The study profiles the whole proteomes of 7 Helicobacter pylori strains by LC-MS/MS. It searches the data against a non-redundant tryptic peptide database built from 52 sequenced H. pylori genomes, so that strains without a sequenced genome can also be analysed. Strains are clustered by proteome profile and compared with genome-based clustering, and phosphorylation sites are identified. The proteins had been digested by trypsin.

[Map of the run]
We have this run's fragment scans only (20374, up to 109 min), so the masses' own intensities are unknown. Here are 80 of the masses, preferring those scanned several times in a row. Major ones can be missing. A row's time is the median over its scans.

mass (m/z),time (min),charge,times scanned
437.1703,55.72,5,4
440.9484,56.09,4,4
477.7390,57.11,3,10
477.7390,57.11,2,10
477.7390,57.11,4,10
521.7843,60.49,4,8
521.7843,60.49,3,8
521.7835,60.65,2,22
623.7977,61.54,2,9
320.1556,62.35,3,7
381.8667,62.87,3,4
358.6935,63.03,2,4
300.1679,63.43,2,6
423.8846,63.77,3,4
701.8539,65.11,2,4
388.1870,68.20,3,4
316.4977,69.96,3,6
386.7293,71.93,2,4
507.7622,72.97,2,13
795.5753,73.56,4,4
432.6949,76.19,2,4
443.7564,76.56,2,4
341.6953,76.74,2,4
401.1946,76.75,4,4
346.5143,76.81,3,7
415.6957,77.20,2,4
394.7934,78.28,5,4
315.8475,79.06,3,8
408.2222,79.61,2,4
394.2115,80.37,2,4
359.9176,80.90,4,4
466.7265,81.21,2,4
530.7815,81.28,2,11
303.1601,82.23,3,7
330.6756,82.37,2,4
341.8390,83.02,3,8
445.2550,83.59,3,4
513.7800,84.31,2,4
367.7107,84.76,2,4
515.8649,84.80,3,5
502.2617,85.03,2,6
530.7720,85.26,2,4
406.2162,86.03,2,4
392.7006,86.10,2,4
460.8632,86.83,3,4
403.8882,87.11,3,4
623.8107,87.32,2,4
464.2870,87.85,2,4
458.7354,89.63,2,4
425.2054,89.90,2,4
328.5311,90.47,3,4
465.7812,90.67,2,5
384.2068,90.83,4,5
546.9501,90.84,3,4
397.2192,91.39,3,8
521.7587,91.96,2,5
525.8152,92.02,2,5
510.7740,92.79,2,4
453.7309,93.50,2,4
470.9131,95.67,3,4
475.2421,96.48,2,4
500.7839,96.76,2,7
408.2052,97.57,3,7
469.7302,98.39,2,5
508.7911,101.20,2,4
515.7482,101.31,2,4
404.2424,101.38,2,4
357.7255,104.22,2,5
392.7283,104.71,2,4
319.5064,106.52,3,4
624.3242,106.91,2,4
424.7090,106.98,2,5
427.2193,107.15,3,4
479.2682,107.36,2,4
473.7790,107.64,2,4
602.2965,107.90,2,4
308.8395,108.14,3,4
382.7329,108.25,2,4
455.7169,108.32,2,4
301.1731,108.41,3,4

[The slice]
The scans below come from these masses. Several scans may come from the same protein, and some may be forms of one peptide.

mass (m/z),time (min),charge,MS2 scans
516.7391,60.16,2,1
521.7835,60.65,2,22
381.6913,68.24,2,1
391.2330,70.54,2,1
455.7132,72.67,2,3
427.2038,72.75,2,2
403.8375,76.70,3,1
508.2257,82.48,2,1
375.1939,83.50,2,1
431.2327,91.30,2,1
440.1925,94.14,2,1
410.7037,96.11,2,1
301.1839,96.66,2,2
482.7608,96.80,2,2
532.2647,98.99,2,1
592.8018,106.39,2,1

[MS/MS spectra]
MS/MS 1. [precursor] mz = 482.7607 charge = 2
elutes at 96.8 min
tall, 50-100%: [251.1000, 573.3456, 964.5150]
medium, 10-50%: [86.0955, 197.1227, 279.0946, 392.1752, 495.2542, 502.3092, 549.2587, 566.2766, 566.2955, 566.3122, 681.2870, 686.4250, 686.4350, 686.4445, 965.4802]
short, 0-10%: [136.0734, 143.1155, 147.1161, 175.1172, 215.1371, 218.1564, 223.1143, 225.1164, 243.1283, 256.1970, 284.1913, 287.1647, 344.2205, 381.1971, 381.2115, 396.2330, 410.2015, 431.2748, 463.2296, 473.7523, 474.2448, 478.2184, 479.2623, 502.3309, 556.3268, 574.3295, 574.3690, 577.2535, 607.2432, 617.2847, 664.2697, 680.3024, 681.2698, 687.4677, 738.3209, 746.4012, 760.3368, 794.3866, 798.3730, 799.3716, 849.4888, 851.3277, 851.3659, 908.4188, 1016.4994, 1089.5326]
Top candidate: DYLAAQKR (prob. 99%)
Annotated peaks: 964.5150 (p), 573.3456 (y5), 251.1000 (a2), 279.0946 (b2), 502.3092 (y4), 392.1752 (b3), 686.4350 (y6), 86.0955 (imm L/I), 136.0734 (imm Y), 849.4888 (y7), 431.2748 (y3), 474.2448 (p-NH3++), 556.3268 (y5-NH3), 175.1172 (y1), 473.7523 (p-H2O++)

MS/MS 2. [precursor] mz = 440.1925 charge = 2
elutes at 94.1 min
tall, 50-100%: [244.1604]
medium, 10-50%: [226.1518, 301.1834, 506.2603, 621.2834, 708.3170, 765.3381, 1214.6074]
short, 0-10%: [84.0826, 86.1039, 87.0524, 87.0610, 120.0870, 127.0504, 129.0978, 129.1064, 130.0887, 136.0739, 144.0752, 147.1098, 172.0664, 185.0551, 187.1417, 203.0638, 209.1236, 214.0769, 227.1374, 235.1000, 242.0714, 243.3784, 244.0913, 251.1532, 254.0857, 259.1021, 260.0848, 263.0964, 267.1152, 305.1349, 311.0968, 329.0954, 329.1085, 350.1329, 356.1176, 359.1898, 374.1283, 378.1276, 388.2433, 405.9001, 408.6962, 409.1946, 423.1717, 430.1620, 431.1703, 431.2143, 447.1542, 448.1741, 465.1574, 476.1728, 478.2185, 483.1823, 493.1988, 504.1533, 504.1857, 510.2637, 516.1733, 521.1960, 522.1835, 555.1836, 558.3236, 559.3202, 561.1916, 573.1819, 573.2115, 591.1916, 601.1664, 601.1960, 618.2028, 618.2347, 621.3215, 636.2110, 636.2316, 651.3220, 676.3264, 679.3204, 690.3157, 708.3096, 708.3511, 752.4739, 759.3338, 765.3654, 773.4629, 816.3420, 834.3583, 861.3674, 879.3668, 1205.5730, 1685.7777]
Top candidate: [Carbamidomethyl]-GGSDFDPK (prob. 85%)
Annotated peaks: 244.1604 (y2), 708.3170 (y6), 621.2834 (y5), 765.3381 (y7), 506.2603 (y4), 226.1518 (y2-H2O), 374.1283 (b4), 356.1176 (b4-H2O), 465.1574 (internal-SDFD), 378.1276 (internal-DFD), 144.0752 (a2), 147.1098 (y1), 359.1898 (y3), 350.1329 (internal-SDF), 259.1021 (b3), 227.1374 (y2-NH3), 493.1988 (a5), 260.0848 (internal-GSD), 521.1960 (b5)

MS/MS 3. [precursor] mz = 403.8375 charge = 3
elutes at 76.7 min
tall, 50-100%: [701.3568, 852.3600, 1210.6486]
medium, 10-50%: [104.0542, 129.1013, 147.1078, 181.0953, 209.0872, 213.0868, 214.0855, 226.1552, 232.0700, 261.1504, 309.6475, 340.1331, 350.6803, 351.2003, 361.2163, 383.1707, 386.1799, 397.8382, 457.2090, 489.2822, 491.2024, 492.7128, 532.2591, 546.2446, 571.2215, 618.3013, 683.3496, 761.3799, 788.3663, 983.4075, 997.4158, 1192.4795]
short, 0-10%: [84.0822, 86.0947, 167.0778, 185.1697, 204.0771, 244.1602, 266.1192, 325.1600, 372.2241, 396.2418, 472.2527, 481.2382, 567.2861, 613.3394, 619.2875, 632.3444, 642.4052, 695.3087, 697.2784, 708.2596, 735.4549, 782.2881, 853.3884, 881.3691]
Top candidate: EPMSM[Oxidation]HGYNK (prob. 99%)
Annotated peaks: 852.3600 (y7), 340.1331 (b3-H2O), 983.4075 (y8), 618.3013 (y5), 788.3663 (y7-CH4SO), 104.0542 (imm M), 383.1707 (y6++), 309.6475 (y5++), 397.8382 (p-H2O+++), 129.1013 (y1-H2O), 481.2382 (y4)

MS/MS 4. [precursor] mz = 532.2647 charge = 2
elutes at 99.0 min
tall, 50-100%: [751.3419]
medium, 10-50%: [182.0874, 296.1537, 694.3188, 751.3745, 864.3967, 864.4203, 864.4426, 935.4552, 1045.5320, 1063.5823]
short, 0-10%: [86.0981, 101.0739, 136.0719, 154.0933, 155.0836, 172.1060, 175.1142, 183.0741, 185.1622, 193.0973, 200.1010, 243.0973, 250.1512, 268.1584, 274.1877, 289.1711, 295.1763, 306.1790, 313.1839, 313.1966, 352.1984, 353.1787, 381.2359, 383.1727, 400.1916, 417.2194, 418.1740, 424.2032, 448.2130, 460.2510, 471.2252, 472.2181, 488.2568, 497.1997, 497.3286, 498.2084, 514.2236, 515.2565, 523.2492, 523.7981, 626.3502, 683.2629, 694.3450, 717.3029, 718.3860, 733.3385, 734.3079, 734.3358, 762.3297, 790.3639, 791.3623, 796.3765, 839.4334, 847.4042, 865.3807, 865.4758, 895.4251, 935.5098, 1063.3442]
Top candidate: QAIGYNQNR (prob. 99%)
Annotated peaks: 751.3419 (y6), 864.4203 (y7), 694.3188 (y5), 935.4552 (y8), 182.0874 (b2-H2O), 296.1537 (b3-NH3), 200.1010 (b2), 417.2194 (y3), 172.1060 (a2), 734.3079 (y6-NH3), 183.0741 (b2-NH3), 515.2565 (b5-H2O), 353.1787 (b4-NH3), 295.1763 (b3-H2O), 136.0719 (imm Y), 313.1839 (b3), 847.4042 (y7-NH3), 175.1142 (y1), 448.2130 (internal-IGYN), 352.1984 (b4-H2O), 400.1916 (y3-NH3), 424.2032 (y7-NH3++)

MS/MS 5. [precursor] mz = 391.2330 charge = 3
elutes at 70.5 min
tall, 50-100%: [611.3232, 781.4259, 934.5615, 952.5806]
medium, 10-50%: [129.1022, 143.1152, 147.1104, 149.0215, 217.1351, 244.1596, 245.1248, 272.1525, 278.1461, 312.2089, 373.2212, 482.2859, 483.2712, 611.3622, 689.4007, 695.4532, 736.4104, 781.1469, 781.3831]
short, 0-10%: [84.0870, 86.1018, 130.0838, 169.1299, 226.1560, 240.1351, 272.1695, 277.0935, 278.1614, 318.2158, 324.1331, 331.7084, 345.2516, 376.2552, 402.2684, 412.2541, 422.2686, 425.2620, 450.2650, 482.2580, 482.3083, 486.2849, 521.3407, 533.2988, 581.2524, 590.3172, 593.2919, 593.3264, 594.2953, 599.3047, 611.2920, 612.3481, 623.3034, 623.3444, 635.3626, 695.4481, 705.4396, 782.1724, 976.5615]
Top candidate: none found

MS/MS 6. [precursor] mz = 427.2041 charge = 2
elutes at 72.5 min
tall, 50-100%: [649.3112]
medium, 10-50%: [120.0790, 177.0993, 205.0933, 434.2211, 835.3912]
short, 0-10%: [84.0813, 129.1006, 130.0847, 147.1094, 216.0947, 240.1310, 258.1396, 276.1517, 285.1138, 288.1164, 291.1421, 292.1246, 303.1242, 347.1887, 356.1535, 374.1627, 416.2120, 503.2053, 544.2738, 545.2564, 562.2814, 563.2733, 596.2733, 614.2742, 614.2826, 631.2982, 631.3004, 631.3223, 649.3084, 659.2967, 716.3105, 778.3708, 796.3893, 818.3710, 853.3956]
Top candidate: GFSQSAEK (prob. 99%)
Annotated peaks: 649.3112 (y6), 177.0993 (a2), 120.0790 (imm F), 205.0933 (b2), 434.2211 (y4), 562.2814 (y5), 853.3956 (p), 631.3004 (y6-H2O), 347.1887 (y3), 276.1517 (y2), 216.0947 (internal-SQ), 545.2564 (y5-NH3), 258.1396 (y2-H2O), 147.1094 (y1), 292.1246 (b3), 796.3893 (y7), 544.2738 (y5-H2O), 129.1006 (y1-H2O), 374.1627 (internal-SQSA), 288.1164 (internal-SAE), 130.0847 (y1-NH3), 778.3708 (y7-H2O), 84.0813 (imm K-NH3), 416.2120 (y4-H2O)

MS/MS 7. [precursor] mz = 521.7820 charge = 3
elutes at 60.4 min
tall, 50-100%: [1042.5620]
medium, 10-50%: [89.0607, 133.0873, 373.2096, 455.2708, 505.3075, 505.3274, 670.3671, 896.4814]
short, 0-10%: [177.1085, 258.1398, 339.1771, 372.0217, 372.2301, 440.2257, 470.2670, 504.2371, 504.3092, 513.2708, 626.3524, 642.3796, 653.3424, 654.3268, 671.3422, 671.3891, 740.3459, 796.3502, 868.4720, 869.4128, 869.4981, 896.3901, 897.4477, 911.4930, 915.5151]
Top candidate: unknown

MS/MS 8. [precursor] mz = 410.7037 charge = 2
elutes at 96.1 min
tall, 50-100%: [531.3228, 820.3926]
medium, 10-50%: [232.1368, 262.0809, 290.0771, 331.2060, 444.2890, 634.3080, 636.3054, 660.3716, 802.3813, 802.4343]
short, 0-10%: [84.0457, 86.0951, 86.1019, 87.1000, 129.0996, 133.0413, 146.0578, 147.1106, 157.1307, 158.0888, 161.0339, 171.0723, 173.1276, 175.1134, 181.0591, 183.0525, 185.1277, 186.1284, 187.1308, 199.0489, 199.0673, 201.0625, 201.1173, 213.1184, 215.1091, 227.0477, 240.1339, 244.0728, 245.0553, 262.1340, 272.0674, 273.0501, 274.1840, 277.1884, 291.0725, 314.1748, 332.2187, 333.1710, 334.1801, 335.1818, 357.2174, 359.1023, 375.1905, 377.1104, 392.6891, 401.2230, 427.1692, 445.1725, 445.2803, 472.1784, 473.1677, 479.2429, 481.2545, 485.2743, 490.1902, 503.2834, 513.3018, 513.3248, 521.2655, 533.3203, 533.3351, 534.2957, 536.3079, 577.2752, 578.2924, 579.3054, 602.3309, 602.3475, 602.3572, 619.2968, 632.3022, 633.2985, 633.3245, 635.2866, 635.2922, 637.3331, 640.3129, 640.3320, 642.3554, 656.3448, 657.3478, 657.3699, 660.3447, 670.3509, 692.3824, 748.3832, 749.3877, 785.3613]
Top candidate: C[Carbamidomethyl]ESIVGR (prob. 90%)
Annotated peaks: 531.3228 (y5), 820.3926 (p), 331.2060 (y3), 262.0809 (a2), 290.0771 (b2), 444.2890 (y4), 232.1368 (y2), 660.3716 (y6), 377.1104 (b3), 642.3554 (y6-H2O), 359.1023 (b3-H2O), 86.0951 (imm L/I), 133.0413 (a1), 215.1091 (y2-NH3), 314.1748 (y3-NH3), 472.1784 (b4-H2O), 272.0674 (b2-H2O), 513.3018 (y5-H2O), 158.0888 (y1-NH3), 490.1902 (b4)

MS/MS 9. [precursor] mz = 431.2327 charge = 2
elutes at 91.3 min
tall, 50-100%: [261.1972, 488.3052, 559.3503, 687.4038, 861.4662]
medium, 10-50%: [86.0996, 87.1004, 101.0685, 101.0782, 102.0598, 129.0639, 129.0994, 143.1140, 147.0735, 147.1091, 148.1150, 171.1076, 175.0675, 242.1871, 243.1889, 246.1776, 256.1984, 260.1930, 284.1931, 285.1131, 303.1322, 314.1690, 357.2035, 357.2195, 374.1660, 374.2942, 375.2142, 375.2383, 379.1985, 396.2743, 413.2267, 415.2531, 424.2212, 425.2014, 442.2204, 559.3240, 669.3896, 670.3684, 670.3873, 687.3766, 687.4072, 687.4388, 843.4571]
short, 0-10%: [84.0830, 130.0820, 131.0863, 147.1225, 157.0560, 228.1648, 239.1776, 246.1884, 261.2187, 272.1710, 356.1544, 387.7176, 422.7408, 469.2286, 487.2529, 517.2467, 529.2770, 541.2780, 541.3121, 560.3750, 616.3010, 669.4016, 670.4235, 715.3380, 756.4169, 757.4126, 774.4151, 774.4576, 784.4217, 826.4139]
Top candidate: SSQALEVK (prob. 99%)
Annotated peaks: 559.3503 (y5), 687.4038 (y6), 861.4662 (p), 488.3052 (y4), 670.3684 (y6-NH3), 246.1776 (y2), 669.3896 (y6-H2O), 147.0735 (a2), 374.1660 (b4), 303.1322 (b3), 357.2195 (y3-H2O), 314.1690 (internal-ALE), 387.7176 (y7++), 356.1544 (b4-H2O), 757.4126 (y7-NH3), 756.4169 (y7-H2O), 487.2529 (b5), 616.3010 (b6)

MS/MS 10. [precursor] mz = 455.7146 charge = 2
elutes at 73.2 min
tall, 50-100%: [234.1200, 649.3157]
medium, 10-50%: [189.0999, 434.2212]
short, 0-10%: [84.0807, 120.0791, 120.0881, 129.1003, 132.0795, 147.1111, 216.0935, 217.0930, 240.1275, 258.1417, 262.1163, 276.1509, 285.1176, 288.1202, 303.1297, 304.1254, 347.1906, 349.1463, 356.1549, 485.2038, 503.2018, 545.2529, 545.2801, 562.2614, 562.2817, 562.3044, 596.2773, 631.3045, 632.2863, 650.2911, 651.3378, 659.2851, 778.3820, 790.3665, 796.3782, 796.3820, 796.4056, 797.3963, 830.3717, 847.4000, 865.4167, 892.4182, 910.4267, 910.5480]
Relative to scan 6, the neutral mass is about 57.02 Da heavier. The peaks in common include scan 6's y1, y2, y3, y4, y5, y6 and y7. Moved by the same mass: that scan's b2 to 262.1163, b3 to 349.1463.
Top candidate: [Carbamidomethyl]-GFSQSAEK (prob. 85%)
Annotated peaks: 649.3157 (y6), 234.1200 (a2), 434.2212 (y4), 262.1163 (b2), 120.0791 (imm F), 562.2817 (y5), 347.1906 (y3), 631.3045 (y6-H2O), 276.1509 (y2), 258.1417 (y2-H2O), 545.2529 (y5-NH3), 796.3820 (y7), 129.1003 (y1-H2O), 147.1111 (y1), 778.3820 (y7-H2O), 285.1176 (internal-SQS-H2O), 303.1297 (internal-SQS), 632.2863 (y6-NH3), 349.1463 (b3), 84.0807 (imm K-NH3)

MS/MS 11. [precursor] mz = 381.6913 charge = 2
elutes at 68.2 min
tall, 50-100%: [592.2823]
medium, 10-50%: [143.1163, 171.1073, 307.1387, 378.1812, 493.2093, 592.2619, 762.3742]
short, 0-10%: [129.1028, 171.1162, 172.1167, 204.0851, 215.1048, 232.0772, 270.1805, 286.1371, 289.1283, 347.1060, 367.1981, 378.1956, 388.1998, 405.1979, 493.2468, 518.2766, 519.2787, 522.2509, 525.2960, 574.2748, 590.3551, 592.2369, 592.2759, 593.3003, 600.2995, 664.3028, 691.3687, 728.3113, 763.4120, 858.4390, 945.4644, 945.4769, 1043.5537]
Top candidate: AVVDAC[Carbamidomethyl]K (prob. 95%)
Annotated peaks: 493.2093 (y4), 143.1163 (a2), 378.1812 (y3), 307.1387 (y2), 171.1162 (b2), 129.1028 (y1-H2O), 592.2759 (y5), 270.1805 (b3), 574.2748 (y5-H2O), 367.1981 (b4-H2O)

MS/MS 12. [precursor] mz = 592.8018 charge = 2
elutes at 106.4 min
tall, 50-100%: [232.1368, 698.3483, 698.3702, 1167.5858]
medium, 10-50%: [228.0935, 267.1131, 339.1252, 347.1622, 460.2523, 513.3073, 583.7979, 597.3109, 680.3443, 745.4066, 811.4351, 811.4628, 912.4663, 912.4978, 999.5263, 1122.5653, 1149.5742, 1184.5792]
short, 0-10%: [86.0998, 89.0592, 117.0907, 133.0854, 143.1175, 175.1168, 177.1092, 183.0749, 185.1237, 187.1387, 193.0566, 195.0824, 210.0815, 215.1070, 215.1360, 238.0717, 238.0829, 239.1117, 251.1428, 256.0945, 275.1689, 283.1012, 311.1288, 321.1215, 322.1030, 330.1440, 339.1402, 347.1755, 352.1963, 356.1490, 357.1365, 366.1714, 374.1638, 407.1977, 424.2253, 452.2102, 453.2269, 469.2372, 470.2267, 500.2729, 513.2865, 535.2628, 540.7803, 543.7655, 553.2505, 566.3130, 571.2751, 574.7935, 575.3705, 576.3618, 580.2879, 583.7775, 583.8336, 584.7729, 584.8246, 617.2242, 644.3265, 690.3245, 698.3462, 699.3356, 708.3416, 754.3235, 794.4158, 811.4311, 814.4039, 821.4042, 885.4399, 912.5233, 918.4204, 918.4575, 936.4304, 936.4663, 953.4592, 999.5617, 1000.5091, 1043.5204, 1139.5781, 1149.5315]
Top candidate: [Carbamidomethyl]-QSTITHIDGR (prob. 80%)
Annotated peaks: 232.1368 (y2), 698.3483 (y6), 597.3109 (y5), 583.7979 (p-H2O++), 460.2523 (y4), 912.4978 (y8), 999.5263 (y9), 811.4351 (y7), 347.1622 (y3), 680.3443 (y6-H2O), 256.0945 (b2-NH3), 708.3416 (b6-NH3), 352.1963 (internal-ITH), 357.1365 (b3-NH3), 580.2879 (y5-NH3), 374.1638 (b3), 571.2751 (b5-NH3), 936.4304 (b8-NH3), 366.1714 (internal-HID), 953.4592 (b8), 470.2267 (b4-NH3), 794.4158 (y7-NH3), 175.1168 (y1), 330.1440 (y3-NH3), 821.4042 (b7-NH3), 356.1490 (b3-H2O), 469.2372 (b4-H2O), 500.2729 (y9++)

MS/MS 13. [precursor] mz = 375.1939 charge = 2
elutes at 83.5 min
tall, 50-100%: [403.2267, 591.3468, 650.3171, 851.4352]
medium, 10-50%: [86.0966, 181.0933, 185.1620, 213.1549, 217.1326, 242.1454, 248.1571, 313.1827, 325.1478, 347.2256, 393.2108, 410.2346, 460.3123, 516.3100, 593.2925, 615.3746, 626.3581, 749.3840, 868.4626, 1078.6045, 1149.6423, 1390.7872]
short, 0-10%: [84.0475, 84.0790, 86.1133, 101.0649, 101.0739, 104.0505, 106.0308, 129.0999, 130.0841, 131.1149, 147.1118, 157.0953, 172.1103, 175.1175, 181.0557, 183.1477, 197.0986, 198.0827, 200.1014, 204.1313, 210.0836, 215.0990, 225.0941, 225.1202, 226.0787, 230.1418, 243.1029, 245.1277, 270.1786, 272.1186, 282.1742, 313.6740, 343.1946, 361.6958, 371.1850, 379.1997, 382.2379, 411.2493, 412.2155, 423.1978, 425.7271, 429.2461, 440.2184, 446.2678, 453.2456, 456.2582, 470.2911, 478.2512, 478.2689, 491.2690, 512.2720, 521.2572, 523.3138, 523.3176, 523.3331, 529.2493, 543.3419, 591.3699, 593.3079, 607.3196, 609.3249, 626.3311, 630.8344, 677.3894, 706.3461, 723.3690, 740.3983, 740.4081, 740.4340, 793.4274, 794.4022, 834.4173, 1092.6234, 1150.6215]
Top candidate: VGDVMTK (prob. 90%)
Annotated peaks: 650.3171 (y6), 749.3840 (p), 248.1571 (y2), 593.2925 (y5), 478.2689 (y4), 379.1997 (y3), 129.0999 (a2), 272.1186 (b3), 104.0505 (imm M), 147.1118 (y1), 157.0953 (b2), 84.0790 (imm K-NH3), 343.1946 (a4), 130.0841 (y1-NH3), 371.1850 (b4)

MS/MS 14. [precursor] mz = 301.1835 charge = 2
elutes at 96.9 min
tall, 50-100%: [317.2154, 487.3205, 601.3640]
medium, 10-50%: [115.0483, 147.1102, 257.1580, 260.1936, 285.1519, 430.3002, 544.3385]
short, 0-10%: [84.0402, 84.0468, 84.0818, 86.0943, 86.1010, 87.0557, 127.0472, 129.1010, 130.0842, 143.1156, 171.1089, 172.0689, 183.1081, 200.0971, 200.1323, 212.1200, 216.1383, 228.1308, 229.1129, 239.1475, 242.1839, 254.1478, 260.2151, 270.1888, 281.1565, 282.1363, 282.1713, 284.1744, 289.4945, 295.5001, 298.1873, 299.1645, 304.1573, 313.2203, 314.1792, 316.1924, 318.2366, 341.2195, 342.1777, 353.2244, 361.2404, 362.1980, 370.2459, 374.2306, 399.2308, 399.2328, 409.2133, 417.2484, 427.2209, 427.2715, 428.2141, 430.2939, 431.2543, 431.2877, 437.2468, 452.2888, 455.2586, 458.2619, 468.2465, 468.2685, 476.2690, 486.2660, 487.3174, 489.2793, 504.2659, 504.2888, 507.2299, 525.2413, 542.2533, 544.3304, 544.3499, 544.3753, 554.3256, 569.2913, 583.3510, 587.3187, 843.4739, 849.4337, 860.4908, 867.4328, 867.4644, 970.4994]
Top candidate: GGGIGLK (prob. 99%)
Annotated peaks: 487.3205 (y5), 601.3640 (p), 317.2154 (y3), 257.1580 (a4), 430.3002 (y4), 115.0483 (b2), 260.1936 (y2), 285.1519 (b4), 147.1102 (y1), 87.0557 (a2), 544.3499 (y6), 228.1308 (internal-GGI), 130.0842 (y1-NH3), 86.0943 (imm L/I), 172.0689 (b3), 342.1777 (b5), 129.1010 (y1-H2O), 242.1839 (y2-H2O), 455.2586 (b6), 314.1792 (a5), 437.2468 (b6-H2O)

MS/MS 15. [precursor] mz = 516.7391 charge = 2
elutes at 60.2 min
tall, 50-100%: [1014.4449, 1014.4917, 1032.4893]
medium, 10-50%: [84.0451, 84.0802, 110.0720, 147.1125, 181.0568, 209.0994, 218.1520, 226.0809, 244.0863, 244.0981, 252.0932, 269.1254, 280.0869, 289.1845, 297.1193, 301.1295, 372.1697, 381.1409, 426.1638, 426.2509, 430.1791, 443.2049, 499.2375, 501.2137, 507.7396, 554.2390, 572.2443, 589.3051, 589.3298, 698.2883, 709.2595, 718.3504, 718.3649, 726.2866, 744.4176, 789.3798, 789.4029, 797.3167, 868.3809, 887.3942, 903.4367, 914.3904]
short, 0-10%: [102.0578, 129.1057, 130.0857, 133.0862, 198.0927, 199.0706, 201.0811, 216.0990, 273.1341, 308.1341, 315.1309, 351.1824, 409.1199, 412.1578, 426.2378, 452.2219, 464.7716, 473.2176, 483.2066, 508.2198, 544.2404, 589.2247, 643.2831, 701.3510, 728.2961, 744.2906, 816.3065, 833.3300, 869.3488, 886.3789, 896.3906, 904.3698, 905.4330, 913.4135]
Top candidate: ENAEYHAAK (prob. 99%)
Annotated peaks: 718.3504 (y6), 289.1845 (y3), 226.0809 (b2-H2O), 589.3051 (y5), 426.2509 (y4), 297.1193 (b3-H2O), 789.3798 (y7), 507.7396 (p-H2O++), 218.1520 (y2), 726.2866 (b6-H2O), 372.1697 (internal-YHA), 84.0451 (imm E-H2O), 110.0720 (imm H), 84.0802 (imm K-NH3), 426.1638 (b4-H2O), 797.3167 (b7-H2O), 903.4367 (y8), 147.1125 (y1), 443.2049 (internal-YHAA), 452.2219 (y8++), 315.1309 (b3), 216.0990 (a2), 589.2247 (b5-H2O), 869.3488 (b8-NH3), 886.3789 (b8), 130.0857 (y1-NH3), 744.2906 (b6), 508.2198 (p-NH3++)

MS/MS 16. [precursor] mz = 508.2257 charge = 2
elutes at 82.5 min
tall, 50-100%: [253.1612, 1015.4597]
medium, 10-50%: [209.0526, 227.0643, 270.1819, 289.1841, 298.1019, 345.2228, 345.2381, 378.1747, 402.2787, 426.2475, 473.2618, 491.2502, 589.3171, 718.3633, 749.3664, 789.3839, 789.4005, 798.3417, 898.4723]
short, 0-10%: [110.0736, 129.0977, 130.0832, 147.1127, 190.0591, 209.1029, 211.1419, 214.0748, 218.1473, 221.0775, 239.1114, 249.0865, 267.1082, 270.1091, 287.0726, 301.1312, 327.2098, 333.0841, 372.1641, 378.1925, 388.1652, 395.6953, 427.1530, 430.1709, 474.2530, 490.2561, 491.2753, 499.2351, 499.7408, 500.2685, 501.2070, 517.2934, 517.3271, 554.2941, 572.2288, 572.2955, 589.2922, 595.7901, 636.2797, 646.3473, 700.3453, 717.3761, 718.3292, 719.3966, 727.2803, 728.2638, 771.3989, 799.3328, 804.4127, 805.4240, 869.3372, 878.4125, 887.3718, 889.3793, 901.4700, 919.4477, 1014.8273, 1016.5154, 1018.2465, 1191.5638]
Relative to scan 15, the neutral mass is about 17.03 Da lighter. The peaks in common include scan 15's y1, y2, y3, y4, y5, y6 and y7. Moved by the same mass: scan 15's b3 to 298.1019, b6 to 727.2803, b8 to 869.3372.
Top candidate: EN[Ammonia-loss]AEYHAAK (prob. 75%)
Annotated peaks: 227.0643 (b2), 589.3171 (y5), 289.1841 (y3), 298.1019 (b3), 426.2475 (y4), 209.0526 (b2-H2O), 718.3633 (y6), 789.3839 (y7), 427.1530 (b4), 147.1127 (y1), 430.1709 (internal-EYH), 869.3372 (b8), 727.2803 (b6), 372.1641 (internal-YHA), 700.3453 (y6-H2O), 110.0736 (imm H), 218.1473 (y2), 501.2070 (internal-AEYH), 270.1091 (a3)

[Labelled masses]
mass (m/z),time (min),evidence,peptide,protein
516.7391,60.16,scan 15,ENAEYHAAK,greA
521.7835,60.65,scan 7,not assigned,-
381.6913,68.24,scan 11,AVVDAC[Carbamidomethyl]K,ispG
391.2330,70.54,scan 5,not assigned,-
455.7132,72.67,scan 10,[Carbamidomethyl]-GFSQSAEK,Pyruvate ferredoxin oxidoreductase (A0A2A6WT82)
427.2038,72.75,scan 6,GFSQSAEK,Pyruvate ferredoxin oxidoreductase (A0A2A6WT82)
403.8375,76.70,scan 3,EPMSM[Oxidation]HGYNK,greA
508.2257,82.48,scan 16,EN[Ammonia-loss]AEYHAAK (uncertain),"greA, if the peptide is right"
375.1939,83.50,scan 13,VGDVMTK,guaB
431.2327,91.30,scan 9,SSQALEVK,Peptidase M23 (A0A2A6XGI0)
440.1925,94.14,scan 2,[Carbamidomethyl]-GGSDFDPK,gdhA
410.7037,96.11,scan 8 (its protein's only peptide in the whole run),C[Carbamidomethyl]ESIVGR,lysS (rests on one peptide)
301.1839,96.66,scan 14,GGGIGLK,gltX
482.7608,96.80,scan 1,DYLAAQKR,Pyruvate ferredoxin oxidoreductase (A0A2A6WT82)
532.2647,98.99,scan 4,QAIGYNQNR,fliF
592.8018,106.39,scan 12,[Carbamidomethyl]-QSTITHIDGR (uncertain),"rplR, if the peptide is right"

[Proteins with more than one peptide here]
- Scans 1, 6 and 10: 2 peptides of Pyruvate ferredoxin oxidoreductase (EGW01_02430, A0A2A6WT82). These scans cover residues 10-17 and 272-279 of its 314 residues.
- Scans 3 and 15: 2 peptides of Transcription elongation factor GreA (greA, P64275). These scans cover residues 4-13 and 44-52 of its 164 residues. Scan 16 may belong here too.